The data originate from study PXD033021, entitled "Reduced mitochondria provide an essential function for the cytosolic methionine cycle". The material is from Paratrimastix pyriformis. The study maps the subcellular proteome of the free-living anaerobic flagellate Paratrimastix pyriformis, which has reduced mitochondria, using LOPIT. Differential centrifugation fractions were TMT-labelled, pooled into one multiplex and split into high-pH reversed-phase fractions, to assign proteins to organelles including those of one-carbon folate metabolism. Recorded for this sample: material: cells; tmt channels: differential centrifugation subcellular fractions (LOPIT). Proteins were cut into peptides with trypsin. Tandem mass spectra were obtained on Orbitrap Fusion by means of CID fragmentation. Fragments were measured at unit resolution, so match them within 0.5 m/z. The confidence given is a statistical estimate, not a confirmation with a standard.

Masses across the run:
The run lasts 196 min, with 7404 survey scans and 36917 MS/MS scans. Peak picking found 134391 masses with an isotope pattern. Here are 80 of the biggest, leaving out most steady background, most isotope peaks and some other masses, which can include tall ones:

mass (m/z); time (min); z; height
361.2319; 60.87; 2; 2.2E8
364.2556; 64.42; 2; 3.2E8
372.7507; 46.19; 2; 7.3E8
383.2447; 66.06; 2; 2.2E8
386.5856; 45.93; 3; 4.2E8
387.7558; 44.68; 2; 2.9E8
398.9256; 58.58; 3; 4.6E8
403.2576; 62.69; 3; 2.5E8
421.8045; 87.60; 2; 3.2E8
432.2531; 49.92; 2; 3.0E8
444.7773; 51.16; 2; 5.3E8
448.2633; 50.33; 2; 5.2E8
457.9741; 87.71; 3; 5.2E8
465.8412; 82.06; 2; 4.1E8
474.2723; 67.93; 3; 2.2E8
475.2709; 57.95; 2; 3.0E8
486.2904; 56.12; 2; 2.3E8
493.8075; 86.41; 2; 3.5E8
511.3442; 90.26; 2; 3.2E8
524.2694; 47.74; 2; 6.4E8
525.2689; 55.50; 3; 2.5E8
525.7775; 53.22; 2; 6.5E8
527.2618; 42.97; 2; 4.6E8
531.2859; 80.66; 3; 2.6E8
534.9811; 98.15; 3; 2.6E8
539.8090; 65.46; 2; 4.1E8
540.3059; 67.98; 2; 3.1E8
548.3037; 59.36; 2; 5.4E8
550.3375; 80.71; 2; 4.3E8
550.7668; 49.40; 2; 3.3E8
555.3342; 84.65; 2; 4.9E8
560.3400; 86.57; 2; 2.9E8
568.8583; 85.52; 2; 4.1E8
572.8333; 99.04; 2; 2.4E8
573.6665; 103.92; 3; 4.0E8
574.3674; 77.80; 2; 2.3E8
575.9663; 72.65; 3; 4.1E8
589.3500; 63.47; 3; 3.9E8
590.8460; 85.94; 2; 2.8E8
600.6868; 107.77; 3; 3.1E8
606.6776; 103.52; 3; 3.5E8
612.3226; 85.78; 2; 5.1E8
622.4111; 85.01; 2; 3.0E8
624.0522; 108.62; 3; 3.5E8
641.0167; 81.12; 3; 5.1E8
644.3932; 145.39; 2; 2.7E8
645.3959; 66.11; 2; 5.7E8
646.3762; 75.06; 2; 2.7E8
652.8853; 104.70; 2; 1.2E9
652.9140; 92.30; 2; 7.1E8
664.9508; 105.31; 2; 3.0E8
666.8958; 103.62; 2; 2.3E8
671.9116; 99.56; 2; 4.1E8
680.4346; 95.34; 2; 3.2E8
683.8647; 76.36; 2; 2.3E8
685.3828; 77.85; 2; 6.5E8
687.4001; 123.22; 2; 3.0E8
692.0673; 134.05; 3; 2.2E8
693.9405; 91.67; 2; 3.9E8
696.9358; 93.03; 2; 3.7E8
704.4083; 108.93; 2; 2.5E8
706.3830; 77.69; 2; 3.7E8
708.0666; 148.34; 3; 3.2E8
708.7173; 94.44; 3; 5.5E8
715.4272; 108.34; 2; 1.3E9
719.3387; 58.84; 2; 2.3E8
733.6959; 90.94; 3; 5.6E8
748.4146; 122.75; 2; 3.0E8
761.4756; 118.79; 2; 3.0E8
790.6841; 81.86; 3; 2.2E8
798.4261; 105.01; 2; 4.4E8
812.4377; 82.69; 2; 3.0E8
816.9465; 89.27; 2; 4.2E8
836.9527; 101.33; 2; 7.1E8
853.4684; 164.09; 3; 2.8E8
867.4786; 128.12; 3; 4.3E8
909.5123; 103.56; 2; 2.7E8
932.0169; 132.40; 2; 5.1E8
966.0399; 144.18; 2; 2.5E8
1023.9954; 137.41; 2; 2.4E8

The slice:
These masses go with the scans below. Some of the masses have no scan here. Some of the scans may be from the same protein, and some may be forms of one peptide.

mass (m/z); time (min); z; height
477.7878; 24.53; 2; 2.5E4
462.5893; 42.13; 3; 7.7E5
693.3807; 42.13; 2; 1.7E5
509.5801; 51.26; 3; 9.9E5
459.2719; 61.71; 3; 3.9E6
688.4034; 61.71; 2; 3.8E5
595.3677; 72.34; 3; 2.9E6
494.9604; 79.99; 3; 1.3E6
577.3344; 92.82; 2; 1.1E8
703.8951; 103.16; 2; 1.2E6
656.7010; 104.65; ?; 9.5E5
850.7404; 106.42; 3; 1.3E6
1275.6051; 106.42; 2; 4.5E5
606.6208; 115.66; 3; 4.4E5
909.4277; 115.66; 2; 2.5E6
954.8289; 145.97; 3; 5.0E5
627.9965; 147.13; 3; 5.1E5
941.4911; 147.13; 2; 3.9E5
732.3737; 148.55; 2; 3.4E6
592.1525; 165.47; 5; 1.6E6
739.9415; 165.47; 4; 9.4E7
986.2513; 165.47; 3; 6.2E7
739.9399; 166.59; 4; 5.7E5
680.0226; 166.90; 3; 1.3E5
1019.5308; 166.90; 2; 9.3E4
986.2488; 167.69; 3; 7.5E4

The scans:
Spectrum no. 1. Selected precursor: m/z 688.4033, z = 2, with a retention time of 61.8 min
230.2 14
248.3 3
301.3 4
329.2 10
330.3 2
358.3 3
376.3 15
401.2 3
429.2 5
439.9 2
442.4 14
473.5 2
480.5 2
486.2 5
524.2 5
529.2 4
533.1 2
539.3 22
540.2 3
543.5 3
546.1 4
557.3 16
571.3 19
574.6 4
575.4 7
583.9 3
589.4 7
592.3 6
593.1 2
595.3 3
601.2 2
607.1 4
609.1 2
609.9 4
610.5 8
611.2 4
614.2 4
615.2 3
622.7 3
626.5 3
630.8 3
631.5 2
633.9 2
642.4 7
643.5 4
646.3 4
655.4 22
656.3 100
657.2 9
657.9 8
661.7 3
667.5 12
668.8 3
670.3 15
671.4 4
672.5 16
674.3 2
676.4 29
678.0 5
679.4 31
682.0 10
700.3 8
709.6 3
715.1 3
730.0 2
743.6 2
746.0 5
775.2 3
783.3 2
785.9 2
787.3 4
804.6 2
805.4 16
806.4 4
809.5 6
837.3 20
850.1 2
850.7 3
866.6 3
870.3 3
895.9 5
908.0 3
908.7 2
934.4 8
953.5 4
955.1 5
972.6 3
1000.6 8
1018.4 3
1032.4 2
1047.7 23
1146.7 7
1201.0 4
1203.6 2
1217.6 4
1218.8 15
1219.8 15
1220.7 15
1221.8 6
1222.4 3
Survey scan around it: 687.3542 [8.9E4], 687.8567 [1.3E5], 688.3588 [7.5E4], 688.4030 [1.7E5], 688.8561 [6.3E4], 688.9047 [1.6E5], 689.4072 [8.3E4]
Interpretation: [TMT6plex]-VLEEHYK[TMT6plex] - 0.99
Protein: Pyruvate, phosphate dikinase (PPDK, A0SNX6)
Peak identities: p-H2O++ (679.4); y3 (676.4); y6 (1047.7); y2 (539.3); b5 (837.3); b3 (571.3); y4 (805.4); y1 (376.3); b2 (442.4); b1 (329.2); b6 (1000.6); b4 (700.3); y5 (934.4); y4-H2O (787.3); a1 (301.3); y4 iso1 (806.4); y2 iso1 (540.2)

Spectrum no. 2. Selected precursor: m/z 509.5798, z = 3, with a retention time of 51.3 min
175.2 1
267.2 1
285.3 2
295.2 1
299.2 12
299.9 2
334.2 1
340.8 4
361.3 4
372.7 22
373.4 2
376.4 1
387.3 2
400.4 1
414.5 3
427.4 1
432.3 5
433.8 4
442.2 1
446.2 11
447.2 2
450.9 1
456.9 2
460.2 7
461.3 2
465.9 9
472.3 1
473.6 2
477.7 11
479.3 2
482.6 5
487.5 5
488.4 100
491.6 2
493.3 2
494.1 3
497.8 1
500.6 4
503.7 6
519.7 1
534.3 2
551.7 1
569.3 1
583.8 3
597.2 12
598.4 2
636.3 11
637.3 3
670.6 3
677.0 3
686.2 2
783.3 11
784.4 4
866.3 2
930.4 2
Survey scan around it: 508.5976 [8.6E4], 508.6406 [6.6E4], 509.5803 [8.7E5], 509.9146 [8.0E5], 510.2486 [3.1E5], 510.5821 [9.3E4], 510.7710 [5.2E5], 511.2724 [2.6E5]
Interpretation: [TMT6plex]-TEHM[Oxidation]FFQGER - 0.99
Protein: Pyruvate, phosphate dikinase (PPDK, A0SNX6)
Peak identities: b4++ (372.7); b3 (597.2); b3++ (299.2); y5 (636.3); y6 (783.3); b5++ (446.2); y7++ (465.9); b2 (460.2); p-H2O+++ (503.7); a2 (432.3); y6 iso1 (784.4); y3 (361.3); b9++ (677.0); y5 iso1 (637.3); b7++ (583.8); b3 iso1 (598.4); y7 (930.4); b2 iso1 (461.3)

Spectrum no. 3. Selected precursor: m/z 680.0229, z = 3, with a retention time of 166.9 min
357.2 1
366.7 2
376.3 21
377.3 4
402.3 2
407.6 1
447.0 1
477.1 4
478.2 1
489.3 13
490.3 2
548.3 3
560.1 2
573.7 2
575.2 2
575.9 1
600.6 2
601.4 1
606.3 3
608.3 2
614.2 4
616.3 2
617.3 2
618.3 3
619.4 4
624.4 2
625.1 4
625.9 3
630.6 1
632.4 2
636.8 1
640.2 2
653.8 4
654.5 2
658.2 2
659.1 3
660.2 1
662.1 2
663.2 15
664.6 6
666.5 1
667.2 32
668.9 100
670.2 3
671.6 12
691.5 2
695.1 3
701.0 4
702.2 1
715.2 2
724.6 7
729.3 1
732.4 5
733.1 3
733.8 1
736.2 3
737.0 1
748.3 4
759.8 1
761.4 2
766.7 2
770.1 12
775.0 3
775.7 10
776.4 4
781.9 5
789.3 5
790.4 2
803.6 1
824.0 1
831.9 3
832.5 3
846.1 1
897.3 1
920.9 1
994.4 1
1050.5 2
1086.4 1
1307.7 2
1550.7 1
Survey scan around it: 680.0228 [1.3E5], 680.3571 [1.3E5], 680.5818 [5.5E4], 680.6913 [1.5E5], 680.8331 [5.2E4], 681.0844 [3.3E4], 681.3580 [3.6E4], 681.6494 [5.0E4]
Interpretation: VEGAFATIMEWANEIK[TMT6plex] - 0.90
Protein: Pyruvate, phosphate dikinase (PPDK, A0SNX6)
Peak identities: y1 (376.3); y2 (489.3); b14++ (775.7); b8 (789.3); y1 iso1 (377.3); b12++ (653.8); b15++ (831.9); y2 iso1 (490.3); y5++ (402.3); b8 iso1 (790.4)

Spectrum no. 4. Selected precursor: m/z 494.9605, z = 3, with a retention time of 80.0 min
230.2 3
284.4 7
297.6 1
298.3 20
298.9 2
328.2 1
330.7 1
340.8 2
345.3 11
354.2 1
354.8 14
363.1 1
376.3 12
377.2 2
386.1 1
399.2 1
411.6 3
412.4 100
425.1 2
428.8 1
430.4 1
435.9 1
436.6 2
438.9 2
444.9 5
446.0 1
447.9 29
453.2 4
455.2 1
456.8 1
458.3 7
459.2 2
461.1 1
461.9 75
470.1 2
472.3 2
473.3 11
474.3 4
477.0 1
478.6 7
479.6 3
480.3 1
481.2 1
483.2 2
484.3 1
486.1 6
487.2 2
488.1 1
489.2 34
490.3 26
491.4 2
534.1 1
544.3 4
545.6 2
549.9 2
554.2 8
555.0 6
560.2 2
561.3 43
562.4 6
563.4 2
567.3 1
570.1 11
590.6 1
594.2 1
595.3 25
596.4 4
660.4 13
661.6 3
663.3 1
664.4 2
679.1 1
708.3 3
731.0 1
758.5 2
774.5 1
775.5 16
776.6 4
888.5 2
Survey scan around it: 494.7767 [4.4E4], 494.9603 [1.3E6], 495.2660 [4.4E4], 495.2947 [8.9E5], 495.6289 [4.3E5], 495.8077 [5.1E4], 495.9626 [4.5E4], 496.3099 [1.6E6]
Interpretation: [TMT6plex]-DLHIDVANK[TMT6plex] - 0.99
Protein: Pyruvate, phosphate dikinase (PPDK, A0SNX6)
Peak identities: b5++ (412.4); b6++ (461.9); y3 (561.3); p-H2O+++ (489.2); y2 (490.3); b3 (595.3); b3++ (298.3); y5 (775.5); b4++ (354.8); y4 (660.4); y1 (376.3); b1 (345.3); y8++ (570.1); y2-NH3 (473.3); b2 (458.3); y3 iso1 (562.4); y6++ (444.9); y3-NH3 (544.3); y2-NH3 iso1 (474.3); b3 iso1 (596.4); y5 iso1 (776.6); y4 iso1 (661.6); y1 iso1 (377.2); y2 iso1 (491.4); b2 iso1 (459.2)

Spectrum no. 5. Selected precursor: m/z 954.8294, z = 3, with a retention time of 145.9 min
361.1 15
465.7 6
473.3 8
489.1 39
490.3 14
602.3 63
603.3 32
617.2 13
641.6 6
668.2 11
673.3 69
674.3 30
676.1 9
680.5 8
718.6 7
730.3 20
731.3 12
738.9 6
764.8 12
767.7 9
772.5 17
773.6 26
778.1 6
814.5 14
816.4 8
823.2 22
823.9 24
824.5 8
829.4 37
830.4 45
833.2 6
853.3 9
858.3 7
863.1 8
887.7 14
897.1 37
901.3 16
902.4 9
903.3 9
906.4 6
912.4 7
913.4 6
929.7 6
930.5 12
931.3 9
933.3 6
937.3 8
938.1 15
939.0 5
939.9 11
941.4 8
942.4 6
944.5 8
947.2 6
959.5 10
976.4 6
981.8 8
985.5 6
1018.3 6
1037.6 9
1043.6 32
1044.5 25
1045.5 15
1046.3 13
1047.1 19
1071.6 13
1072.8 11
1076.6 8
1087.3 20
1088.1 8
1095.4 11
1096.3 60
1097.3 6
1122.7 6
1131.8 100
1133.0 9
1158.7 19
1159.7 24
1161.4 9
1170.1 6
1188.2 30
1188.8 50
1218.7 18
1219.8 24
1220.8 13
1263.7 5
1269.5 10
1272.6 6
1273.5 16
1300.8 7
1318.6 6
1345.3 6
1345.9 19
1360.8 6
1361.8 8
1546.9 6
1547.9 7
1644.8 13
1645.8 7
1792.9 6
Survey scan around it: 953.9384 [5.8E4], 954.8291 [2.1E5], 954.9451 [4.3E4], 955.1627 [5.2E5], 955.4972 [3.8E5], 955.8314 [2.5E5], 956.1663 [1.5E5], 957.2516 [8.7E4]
Interpretation: [TMT6plex]-GNTDIVTLDGGSGEVFLGEVAIQDAR - 0.99
Protein: Pyruvate, phosphate dikinase (PPDK, A0SNX6)
Peak identities: y6 (673.3); y5 (602.3); y4 (489.1); b6 (829.4); b8 (1043.6); y5 iso1 (603.3); y6 iso1 (674.3); b14++ (773.6); b8 iso1 (1044.5); b15++ (823.2); b5 (730.3); b9 (1158.7); y7 (772.5); y8 (901.3); y3 (361.1); y4 iso1 (490.3); b15 (1644.8); y10 (1071.6); b4 (617.2); b19++ (1046.3); b7 (930.5); y10 iso1 (1072.8); b20++ (1095.4); y8 iso1 (902.4); y17++ (853.3); b18++ (981.8); y9-NH3 (941.4); y16++ (824.5); b15 iso1 (1645.8); b7-H2O (912.4); y9-NH3 iso1 (942.4); b11 (1272.6)

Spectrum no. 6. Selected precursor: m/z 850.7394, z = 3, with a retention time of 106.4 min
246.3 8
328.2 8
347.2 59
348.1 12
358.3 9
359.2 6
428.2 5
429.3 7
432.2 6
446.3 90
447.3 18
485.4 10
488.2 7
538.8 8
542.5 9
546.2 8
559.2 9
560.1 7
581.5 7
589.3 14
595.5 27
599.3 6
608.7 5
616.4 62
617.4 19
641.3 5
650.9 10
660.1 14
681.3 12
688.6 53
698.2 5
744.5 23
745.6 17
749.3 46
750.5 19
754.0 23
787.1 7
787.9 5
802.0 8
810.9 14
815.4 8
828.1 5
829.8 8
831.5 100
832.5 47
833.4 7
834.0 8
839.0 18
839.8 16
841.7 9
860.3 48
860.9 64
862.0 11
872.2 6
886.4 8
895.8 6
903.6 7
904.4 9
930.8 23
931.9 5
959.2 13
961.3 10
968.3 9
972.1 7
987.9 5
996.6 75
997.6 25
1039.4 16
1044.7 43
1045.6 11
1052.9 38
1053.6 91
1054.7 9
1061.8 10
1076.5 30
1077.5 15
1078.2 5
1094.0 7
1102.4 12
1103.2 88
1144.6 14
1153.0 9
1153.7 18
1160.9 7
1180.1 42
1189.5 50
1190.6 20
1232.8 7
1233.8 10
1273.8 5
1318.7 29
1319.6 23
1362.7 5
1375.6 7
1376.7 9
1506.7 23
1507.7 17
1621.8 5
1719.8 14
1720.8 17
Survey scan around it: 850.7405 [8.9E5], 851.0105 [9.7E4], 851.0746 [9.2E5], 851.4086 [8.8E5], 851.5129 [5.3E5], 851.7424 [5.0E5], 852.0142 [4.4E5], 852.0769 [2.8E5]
Interpretation: [TMT6plex]-EETC[Carbamidomethyl]PDDIEGMNVSQGIVTAR - 0.99
Protein: Pyruvate, phosphate dikinase (PPDK, A0SNX6)
Peak identities: y8 (831.5); y4 (446.3); b16++ (996.6); y6 (616.4); y3 (347.2); b10++ (688.6); b8 (1189.5); b13++ (860.3); y8 iso1 (832.5); b4 (749.3); y10 (1044.7); b17++ (1052.9); b7 (1076.5); b9 (1318.7); b8++ (595.5); b11++ (754.0); b11 (1506.7); y7 (744.5); b9 iso1 (1319.6); b8 iso1 (1190.6); y6 iso1 (617.4); y4 iso1 (447.3); b11 iso1 (1507.7); b13 iso1 (1720.8); b7 iso1 (1077.5); b3 (589.3); b13 (1719.8); b9++ (660.1); b12++ (810.9); b15-H2O++ (959.2); b18++ (1102.4); y13++ (681.3); y10 iso1 (1045.6); b15++ (968.3); b19++ (1153.0); b7++ (538.8); y2 (246.3); b12-H2O++ (802.0); y4-NH3 (429.3); y12 (1232.8); b10 (1375.6); b2 (488.2); y4-H2O (428.2)

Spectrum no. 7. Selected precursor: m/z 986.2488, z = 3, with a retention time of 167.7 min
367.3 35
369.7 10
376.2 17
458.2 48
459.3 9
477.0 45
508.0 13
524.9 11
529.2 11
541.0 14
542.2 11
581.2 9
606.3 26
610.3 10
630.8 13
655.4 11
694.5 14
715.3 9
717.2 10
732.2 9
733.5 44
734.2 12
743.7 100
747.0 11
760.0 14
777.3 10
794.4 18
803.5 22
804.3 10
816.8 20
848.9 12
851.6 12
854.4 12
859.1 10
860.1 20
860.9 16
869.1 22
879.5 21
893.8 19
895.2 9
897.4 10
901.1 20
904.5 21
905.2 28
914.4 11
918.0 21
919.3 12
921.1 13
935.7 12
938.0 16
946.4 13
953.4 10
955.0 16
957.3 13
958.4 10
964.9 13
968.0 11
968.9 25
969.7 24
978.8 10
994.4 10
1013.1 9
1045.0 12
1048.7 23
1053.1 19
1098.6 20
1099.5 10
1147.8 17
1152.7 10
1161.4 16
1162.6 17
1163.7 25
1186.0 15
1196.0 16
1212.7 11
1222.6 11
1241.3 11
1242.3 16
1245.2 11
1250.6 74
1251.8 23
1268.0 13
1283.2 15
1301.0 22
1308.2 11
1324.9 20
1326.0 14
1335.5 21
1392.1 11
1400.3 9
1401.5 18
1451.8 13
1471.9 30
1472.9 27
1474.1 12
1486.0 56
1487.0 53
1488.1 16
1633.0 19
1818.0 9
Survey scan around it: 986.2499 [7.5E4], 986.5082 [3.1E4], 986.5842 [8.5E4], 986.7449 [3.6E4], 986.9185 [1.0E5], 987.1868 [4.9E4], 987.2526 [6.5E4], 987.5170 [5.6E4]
Interpretation: [TMT6plex]-IDPNSLTQLLFPQLVEADK[TMT6plex]K[TMT6plex] - 0.99
Protein: Pyruvate, phosphate dikinase (PPDK, A0SNX6)
Peak identities: y9++ (743.7); y18++ (1250.6); y9 (1486.0); y9 iso1 (1487.0); b2 (458.2); y2 (733.5); y2++ (367.3); b11 (1471.9); b11 iso1 (1472.9); y5 (1048.7); y10++ (816.8); b10 (1324.9); b8 (1098.6); y10 (1633.0); y6 (1147.8); y1 (376.2); b15++ (955.0); b10 iso1 (1326.0); b13++ (848.9); y14++ (1045.0); y19++ (1308.2); y13++ (994.4); b8 iso1 (1099.5); b2 iso1 (459.3)

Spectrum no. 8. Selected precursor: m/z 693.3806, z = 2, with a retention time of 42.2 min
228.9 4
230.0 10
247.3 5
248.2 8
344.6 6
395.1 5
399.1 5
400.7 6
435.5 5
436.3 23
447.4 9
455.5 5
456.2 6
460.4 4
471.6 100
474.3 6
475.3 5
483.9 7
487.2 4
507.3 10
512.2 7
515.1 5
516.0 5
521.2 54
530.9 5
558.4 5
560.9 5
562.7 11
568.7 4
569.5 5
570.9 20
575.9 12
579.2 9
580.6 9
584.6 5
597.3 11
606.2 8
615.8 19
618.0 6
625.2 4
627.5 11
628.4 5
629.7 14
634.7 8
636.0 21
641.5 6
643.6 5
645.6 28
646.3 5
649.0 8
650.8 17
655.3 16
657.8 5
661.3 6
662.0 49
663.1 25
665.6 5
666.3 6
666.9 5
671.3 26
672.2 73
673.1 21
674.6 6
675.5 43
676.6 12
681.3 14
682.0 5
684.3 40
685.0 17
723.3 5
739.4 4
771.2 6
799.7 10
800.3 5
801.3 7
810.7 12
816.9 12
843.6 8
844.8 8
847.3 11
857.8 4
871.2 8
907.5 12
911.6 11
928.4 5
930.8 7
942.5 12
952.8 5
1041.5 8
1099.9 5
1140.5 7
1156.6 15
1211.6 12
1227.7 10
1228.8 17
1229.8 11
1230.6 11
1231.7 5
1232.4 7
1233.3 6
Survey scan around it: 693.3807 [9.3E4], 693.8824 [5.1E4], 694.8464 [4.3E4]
Interpretation: [TMT6plex]-GGMTSHAAVVAR - 0.99
Protein: Pyruvate, phosphate dikinase (PPDK, A0SNX6)
Peak identities: b8++ (471.6); b9++ (521.2); p-H2O++ (684.3); b4 (575.9); b11 (1211.6); b8 (942.5); y9 (911.6); b7 (871.2); b9 (1041.5); b10 (1140.5); y5 (515.1); b6 (800.3); y7 (723.3); y2-NH3 (228.9)

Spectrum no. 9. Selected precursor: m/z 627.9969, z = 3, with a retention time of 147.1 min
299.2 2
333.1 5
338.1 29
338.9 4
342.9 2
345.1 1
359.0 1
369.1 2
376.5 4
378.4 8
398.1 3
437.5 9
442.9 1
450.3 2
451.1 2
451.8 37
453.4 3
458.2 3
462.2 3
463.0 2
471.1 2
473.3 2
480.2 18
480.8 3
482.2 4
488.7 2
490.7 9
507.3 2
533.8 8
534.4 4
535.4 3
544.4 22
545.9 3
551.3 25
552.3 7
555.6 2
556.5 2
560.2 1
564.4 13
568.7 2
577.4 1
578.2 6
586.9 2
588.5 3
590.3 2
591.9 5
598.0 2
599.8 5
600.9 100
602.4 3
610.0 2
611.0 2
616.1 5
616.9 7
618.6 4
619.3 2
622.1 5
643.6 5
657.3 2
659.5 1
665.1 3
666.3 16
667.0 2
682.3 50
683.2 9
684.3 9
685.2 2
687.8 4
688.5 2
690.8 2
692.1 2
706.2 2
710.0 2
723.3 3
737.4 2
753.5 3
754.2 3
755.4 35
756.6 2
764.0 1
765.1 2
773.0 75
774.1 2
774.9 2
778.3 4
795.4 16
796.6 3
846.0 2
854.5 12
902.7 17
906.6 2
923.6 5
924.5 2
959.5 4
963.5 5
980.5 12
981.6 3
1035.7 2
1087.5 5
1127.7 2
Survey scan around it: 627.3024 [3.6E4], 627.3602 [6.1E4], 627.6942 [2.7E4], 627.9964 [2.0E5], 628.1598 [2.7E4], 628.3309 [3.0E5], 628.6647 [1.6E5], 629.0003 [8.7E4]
Interpretation: [TMT6plex]-DLPEAFGQLMNVYR - 0.99
Protein: Pyruvate, phosphate dikinase (PPDK, A0SNX6)
Peak identities: b9++ (600.9); b12++ (773.0); y5 (682.3); b6++ (451.8); b5 (755.4); y2 (338.1); y4 (551.3); b8++ (544.4); b7++ (480.2); b6 (902.7); b10++ or b4-H2O (666.3); y6 (795.4); y9++ (564.4); b13++ (854.5); y8 (980.5); y3 (437.5); y8++ (490.7); b4 (684.3); y5 iso1 (683.2); b5++ (378.4); y4 iso1 (552.3); y7 (923.6); y10++ (599.8); b8 (1087.5); b7 (959.5); y6 iso1 (796.6); y8 iso1 (981.6); b2 (458.2); b5-H2O (737.4); y7 iso1 (924.5); b4 iso1 (685.2)

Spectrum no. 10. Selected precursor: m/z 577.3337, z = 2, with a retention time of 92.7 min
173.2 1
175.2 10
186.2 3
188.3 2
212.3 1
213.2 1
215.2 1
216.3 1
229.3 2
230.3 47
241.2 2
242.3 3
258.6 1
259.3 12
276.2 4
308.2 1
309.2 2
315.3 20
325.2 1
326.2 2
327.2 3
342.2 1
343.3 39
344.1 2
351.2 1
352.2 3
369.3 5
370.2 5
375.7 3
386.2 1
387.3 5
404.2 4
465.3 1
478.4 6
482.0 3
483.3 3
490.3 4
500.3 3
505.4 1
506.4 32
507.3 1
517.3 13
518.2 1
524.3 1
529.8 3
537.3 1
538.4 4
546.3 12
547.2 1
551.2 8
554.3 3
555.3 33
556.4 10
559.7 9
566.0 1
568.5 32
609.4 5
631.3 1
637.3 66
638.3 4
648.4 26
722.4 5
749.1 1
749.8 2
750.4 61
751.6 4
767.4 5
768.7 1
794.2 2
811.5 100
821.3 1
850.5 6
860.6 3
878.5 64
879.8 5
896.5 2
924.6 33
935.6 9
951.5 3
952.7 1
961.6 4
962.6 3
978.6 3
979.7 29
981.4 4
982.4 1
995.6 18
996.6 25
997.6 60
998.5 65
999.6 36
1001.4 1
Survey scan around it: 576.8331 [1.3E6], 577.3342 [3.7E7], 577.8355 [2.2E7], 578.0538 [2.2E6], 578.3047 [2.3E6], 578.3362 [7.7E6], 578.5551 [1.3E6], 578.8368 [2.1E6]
Interpretation: [TMT6plex]-LYMLQTR - 0.99
Protein: Pyruvate, phosphate dikinase (PPDK, A0SNX6)
Peak identities: y6 (811.5); b3 (637.3); b5 (878.5); b4 (750.4); b1 (343.3); b2 (506.4); p-H2O++ (568.5); b6 (979.7); y5 (648.4); a1 (315.3); y4 (517.3); y4++ or y2-NH3 (259.3); y1 (175.2); a2 (478.4); a3 (609.4); y3-NH3 (387.3); b3 iso1 (638.3); b6-H2O (961.6); y3 (404.2); y2 (276.2); b4 iso1 (751.6); a6 (951.5); b5-H2O (860.6); y4-NH3 (500.3); y4 iso1 (518.2); b2 iso1 (507.3)

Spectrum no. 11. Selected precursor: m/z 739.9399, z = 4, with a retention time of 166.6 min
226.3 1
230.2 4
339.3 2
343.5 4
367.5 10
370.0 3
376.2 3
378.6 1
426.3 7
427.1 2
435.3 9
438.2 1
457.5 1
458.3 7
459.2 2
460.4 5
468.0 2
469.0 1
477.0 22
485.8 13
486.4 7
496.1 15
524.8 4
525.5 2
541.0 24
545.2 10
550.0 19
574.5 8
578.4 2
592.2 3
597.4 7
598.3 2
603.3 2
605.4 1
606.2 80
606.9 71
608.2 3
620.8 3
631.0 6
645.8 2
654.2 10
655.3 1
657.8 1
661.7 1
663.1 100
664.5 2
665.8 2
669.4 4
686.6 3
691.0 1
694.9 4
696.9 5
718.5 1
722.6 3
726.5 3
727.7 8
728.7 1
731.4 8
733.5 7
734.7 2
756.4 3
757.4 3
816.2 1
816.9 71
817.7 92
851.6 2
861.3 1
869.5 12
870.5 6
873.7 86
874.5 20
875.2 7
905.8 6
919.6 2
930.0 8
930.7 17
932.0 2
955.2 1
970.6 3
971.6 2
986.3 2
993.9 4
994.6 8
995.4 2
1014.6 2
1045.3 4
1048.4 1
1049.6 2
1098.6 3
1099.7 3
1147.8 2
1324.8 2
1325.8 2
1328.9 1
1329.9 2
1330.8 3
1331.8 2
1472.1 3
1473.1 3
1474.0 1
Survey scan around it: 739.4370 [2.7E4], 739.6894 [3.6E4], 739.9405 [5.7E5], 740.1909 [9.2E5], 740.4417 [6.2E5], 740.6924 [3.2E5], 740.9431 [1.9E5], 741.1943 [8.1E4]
The same neutral mass as scan 7, at another charge. Shared peaks include that scan's b2, b8, b11, y1, y2, y2++ and y10++.
Interpretation: [TMT6plex]-IDPNSLTQLLFPQLVEADK[TMT6plex]K[TMT6plex] - 0.99
Protein: Pyruvate, phosphate dikinase (PPDK, A0SNX6)
Peak identities: b10++ (663.1); y11++ (873.7); b9++ (606.2); y10++ (816.9); b8++ (550.0); b7++ (485.8); b6 (869.5); y10+++ (545.2); y2++ (367.5); b10-H2O++ (654.2); b6++ (435.3); y6++ (574.5); y2 (733.5); b2 (458.3); y7++ (631.0); b6 iso1 (870.5); b14++ (905.8); y4++ (460.4); b4 (669.4); b8 (1098.6); b7 (970.6); b5 (756.4); b11 (1472.1); y1 (376.2); b2 iso1 (459.2); y2 iso1 (734.7); b7 iso1 (971.6)

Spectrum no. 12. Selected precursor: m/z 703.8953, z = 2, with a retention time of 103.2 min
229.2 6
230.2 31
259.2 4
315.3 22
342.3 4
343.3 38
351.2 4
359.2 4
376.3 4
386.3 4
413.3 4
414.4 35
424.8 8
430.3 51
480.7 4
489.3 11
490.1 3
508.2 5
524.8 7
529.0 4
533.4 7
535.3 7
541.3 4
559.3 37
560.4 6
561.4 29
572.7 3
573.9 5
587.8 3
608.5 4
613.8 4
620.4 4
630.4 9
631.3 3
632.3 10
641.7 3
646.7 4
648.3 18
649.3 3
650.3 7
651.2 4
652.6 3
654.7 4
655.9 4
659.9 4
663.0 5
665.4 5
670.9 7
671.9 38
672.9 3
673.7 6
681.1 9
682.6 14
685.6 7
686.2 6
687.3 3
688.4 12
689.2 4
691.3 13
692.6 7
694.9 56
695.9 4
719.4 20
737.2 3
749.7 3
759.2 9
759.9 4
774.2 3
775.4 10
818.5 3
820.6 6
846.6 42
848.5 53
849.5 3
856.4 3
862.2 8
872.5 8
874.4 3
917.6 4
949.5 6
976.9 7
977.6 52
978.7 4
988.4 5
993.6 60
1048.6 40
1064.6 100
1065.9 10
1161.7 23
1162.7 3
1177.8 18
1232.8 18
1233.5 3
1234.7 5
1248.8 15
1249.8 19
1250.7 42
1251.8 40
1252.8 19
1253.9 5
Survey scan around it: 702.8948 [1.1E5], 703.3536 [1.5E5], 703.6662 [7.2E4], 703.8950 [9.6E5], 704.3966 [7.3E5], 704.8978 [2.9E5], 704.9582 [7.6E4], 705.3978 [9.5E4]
Interpretation: [TMT6plex]-LAFSAEEAIAR - 0.99
Protein: Pyruvate, phosphate dikinase (PPDK, A0SNX6)
Peak identities: y10 (1064.6); y9 (993.6); p-H2O++ (694.9); b6 (848.5); b7 (977.6); y4 (430.3); y8 (846.6); b8 (1048.6); b1 (343.3); y5 (559.3); b2 (414.4); b3 (561.4); b9 (1161.7); a1 (315.3); b5 (719.4); b10 (1232.8); y6 (688.4); b4-H2O (630.4); a3 (533.4); y2-NH3 (229.2); a6 (820.6); y5 iso1 (560.4); y6 iso1 (689.2); y4-NH3 (413.3); y5-H2O (541.3); a4 (620.4); y3 (359.2); y3-NH3 (342.3); b7 iso1 (978.7); b4-H2O iso1 (631.3); b9 iso1 (1162.7); b6 iso1 (849.5)

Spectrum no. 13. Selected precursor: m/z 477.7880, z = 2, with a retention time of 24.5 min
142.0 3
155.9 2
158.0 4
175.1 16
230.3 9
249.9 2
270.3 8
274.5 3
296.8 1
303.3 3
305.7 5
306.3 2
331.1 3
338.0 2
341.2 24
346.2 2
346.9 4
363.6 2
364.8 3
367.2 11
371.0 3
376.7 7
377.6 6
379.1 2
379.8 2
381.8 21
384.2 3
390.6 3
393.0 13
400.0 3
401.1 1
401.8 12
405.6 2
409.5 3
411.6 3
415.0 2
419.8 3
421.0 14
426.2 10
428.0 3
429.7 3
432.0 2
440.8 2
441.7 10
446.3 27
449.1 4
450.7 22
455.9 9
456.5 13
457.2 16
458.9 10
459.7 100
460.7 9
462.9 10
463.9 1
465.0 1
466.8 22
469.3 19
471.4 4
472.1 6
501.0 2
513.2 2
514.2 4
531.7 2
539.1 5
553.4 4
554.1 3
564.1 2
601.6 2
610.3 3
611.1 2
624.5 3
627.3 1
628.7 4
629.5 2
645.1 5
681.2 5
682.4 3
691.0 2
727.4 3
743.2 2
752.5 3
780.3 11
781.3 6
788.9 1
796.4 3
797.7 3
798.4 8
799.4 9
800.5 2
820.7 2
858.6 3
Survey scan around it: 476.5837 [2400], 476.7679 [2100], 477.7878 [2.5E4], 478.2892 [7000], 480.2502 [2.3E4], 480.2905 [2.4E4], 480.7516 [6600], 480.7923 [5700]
Interpretation: [TMT6plex]-TAHAAVR - 0.30
Protein: Pyruvate, phosphate dikinase (PPDK, A0SNX6), if the peptide is right
Peak identities: b5++ (341.2); y1 (175.1); b6 (780.3); b6 iso1 (781.3); b3 (539.1); b5 (681.2); y1-NH3 (158.0); b1 (331.1); b4 (610.3); b2-H2O (384.2); b5 iso1 (682.4)

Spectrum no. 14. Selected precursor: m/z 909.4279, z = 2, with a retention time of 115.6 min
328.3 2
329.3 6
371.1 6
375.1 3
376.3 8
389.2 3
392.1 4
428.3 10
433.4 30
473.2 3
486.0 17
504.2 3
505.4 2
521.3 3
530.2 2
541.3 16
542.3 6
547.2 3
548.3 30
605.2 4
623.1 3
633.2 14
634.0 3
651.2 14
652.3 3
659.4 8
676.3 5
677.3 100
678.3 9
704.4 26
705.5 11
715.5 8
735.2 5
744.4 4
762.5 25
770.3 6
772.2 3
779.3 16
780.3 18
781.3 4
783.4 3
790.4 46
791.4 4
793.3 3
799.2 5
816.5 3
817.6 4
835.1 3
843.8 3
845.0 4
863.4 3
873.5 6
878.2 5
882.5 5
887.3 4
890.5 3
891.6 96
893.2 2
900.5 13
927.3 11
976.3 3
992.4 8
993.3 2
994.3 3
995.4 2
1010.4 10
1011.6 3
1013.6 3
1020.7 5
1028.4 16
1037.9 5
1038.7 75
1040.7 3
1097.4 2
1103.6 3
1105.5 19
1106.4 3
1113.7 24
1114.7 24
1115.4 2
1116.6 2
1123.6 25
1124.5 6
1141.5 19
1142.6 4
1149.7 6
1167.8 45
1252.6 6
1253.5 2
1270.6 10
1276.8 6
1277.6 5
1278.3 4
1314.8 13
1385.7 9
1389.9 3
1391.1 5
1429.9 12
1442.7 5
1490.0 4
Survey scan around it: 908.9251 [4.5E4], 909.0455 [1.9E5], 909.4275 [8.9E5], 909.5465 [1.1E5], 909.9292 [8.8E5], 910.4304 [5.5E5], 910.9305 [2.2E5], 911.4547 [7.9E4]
Interpretation: EMQDFEFTIEDGK[TMT6plex] - 0.99
Protein: Pyruvate, phosphate dikinase (PPDK, A0SNX6)
Peak identities: y4 (677.3); y6 (891.6); y7 (1038.7); y5 (790.4); y8 (1167.8); y2 (433.4); y3 (548.3); b6-H2O (762.5); b9-H2O (1123.6); b9 (1141.5); b6 (780.3); b4-H2O (486.0); y11++ (779.3); b8 (1028.4); b5-H2O (633.2); b5 (651.2); y9 (1314.8); p-H2O++ (900.5); y10 (1429.9); b7 (927.3); b8-H2O (1010.4); b10 (1270.6); b11 (1385.7); y4 iso1 (678.3); y10++ (715.5); y1 (376.3); y4-H2O (659.4); y8-H2O (1149.7); y6-H2O (873.5); b3-H2O (371.1); b10-H2O (1252.6); b12 (1442.7); b6 iso1 (781.3); b9 iso1 (1142.6); y5 iso1 (791.4); b8-H2O iso1 (1011.6); b4 (504.2); b5-H2O iso1 (634.0); b3 (389.2); b5 iso1 (652.3)

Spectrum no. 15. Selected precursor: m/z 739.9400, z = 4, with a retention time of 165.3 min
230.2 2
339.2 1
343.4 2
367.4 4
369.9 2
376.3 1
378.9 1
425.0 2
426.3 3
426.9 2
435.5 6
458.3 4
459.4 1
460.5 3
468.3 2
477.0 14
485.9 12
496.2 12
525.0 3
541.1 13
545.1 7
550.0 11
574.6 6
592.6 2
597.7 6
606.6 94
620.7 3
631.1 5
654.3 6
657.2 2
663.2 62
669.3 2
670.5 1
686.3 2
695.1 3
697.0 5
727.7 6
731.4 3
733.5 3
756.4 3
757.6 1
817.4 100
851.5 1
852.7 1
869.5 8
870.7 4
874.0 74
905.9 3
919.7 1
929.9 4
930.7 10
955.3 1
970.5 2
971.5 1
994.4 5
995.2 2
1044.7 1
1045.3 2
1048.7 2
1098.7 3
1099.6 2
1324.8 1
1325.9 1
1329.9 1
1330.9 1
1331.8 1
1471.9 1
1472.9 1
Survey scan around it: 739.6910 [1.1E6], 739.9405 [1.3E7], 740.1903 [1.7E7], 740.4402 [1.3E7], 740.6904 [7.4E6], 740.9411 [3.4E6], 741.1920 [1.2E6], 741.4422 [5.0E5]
The same precursor as scan 11. The peaks in common include that scan's b9++, y2, y2++, y4++, y6++, y7++, y10+++ and y11++.
Interpretation: [TMT6plex]-IDPNSLTQLLFPQLVEADK[TMT6plex]K[TMT6plex] - 0.99
Protein: Pyruvate, phosphate dikinase (PPDK, A0SNX6)
Peak identities: y10++ (817.4); b9++ (606.6); y11++ (874.0); b10++ or y13+++ (663.2); b7-H2O++ (477.0); b8-H2O++ (541.1); b7++ (485.9); b8++ (550.0); b6 (869.5); y10+++ (545.1); y6++ (574.6); y13++ (994.4); y14+++ (697.0); y7++ (631.1); y2++ (367.4); y12++ (929.9); b2 (458.3); b6 iso1 (870.7); y5++ (525.0); y2 (733.5); y8++ (695.1); b8 (1098.7); y4++ (460.5); b5 (756.4); y12+++ (620.7); b7 (970.5); b4 (669.3); b8 iso1 (1099.6); b5 iso1 (757.6); b7 iso1 (971.5); b2 iso1 (459.4)

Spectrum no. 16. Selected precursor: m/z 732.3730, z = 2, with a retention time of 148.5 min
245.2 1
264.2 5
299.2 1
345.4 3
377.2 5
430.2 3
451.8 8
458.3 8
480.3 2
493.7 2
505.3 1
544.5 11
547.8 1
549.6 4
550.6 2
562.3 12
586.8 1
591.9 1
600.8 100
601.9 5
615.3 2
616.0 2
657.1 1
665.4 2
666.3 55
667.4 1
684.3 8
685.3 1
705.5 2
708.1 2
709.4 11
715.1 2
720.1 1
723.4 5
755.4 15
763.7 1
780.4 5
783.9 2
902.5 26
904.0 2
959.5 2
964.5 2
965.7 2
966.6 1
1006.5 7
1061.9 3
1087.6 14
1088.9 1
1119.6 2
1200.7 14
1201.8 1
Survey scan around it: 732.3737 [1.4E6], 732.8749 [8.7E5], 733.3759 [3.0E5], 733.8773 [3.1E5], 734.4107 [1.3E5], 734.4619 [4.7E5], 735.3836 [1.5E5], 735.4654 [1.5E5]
Relative to scan 9, this peptide measures about 418.24 Da lighter. Shared peaks include that scan's b2, b4, b5, b6, b7 and b8. Moved by the same mass: scan 9's y5 to 264.2 (y2 here), y6 to 377.2 (y3 here), y7 to 505.3 (y4 here), y8 to 562.3 (y5 here).
Interpretation: [TMT6plex]-DLPEAFGQLMN - 0.99
Protein: Pyruvate, phosphate dikinase (PPDK, A0SNX6)
Peak identities: b4-H2O (666.3); b6 (902.5); b5 (755.4); b8 (1087.6); b9 (1200.7); y5 (562.3); y6 (709.4); b2 (458.3); b4 (684.3); y9 (1006.5); y2 (264.2); y7 (780.4); y3 (377.2); p-H2O++ (723.4); a2 (430.2); b1 (345.4); b7 (959.5); b4-H2O iso1 (667.4); y4 (505.3); b4 iso1 (685.3); b9 iso1 (1201.8)

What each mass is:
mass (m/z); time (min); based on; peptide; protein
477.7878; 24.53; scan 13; [TMT6plex]-TAHAAVR (only a guess); PPDK, if the peptide is right
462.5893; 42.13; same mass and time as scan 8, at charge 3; [TMT6plex]-GGMTSHAAVVAR; PPDK
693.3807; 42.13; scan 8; [TMT6plex]-GGMTSHAAVVAR; PPDK
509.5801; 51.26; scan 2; [TMT6plex]-TEHM[Oxidation]FFQGER; PPDK
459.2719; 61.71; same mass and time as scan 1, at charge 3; [TMT6plex]-VLEEHYK[TMT6plex]; PPDK
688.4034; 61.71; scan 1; [TMT6plex]-VLEEHYK[TMT6plex]; PPDK
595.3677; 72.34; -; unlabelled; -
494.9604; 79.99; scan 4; [TMT6plex]-DLHIDVANK[TMT6plex]; PPDK
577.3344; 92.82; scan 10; [TMT6plex]-LYMLQTR; PPDK
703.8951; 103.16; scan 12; [TMT6plex]-LAFSAEEAIAR; PPDK
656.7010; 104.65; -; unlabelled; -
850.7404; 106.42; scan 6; [TMT6plex]-EETC[Carbamidomethyl]PDDIEGMNVSQGIVTAR; PPDK
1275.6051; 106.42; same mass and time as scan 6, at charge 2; [TMT6plex]-EETC[Carbamidomethyl]PDDIEGMNVSQGIVTAR; PPDK
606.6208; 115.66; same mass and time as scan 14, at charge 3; EMQDFEFTIEDGK[TMT6plex]; PPDK
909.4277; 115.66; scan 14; EMQDFEFTIEDGK[TMT6plex]; PPDK
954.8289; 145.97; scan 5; [TMT6plex]-GNTDIVTLDGGSGEVFLGEVAIQDAR; PPDK
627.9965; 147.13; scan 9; [TMT6plex]-DLPEAFGQLMNVYR; PPDK
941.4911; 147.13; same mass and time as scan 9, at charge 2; [TMT6plex]-DLPEAFGQLMNVYR; PPDK
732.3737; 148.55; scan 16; [TMT6plex]-DLPEAFGQLMN; PPDK
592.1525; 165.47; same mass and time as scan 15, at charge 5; [TMT6plex]-IDPNSLTQLLFPQLVEADK[TMT6plex]K[TMT6plex]; PPDK
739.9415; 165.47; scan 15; [TMT6plex]-IDPNSLTQLLFPQLVEADK[TMT6plex]K[TMT6plex]; PPDK
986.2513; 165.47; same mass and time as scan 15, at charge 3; [TMT6plex]-IDPNSLTQLLFPQLVEADK[TMT6plex]K[TMT6plex]; PPDK
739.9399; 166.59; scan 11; [TMT6plex]-IDPNSLTQLLFPQLVEADK[TMT6plex]K[TMT6plex]; PPDK
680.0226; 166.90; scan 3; VEGAFATIMEWANEIK[TMT6plex]; PPDK
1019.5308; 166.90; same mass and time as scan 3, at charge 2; VEGAFATIMEWANEIK[TMT6plex]; PPDK
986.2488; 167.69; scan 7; [TMT6plex]-IDPNSLTQLLFPQLVEADK[TMT6plex]K[TMT6plex]; PPDK

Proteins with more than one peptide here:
- Scans 1, 2, 3, 4, 5, 6, 7, 8, 9, 10, 11, 12, 14, 15 and 16: 13 peptides of Pyruvate, phosphate dikinase (PPDK, A0SNX6). These scans cover residues 291-331, 362-381, 401-411, 423-455, 467-475, 486-527 and 557-566 of its 878 residues. Scan 13 may belong here too.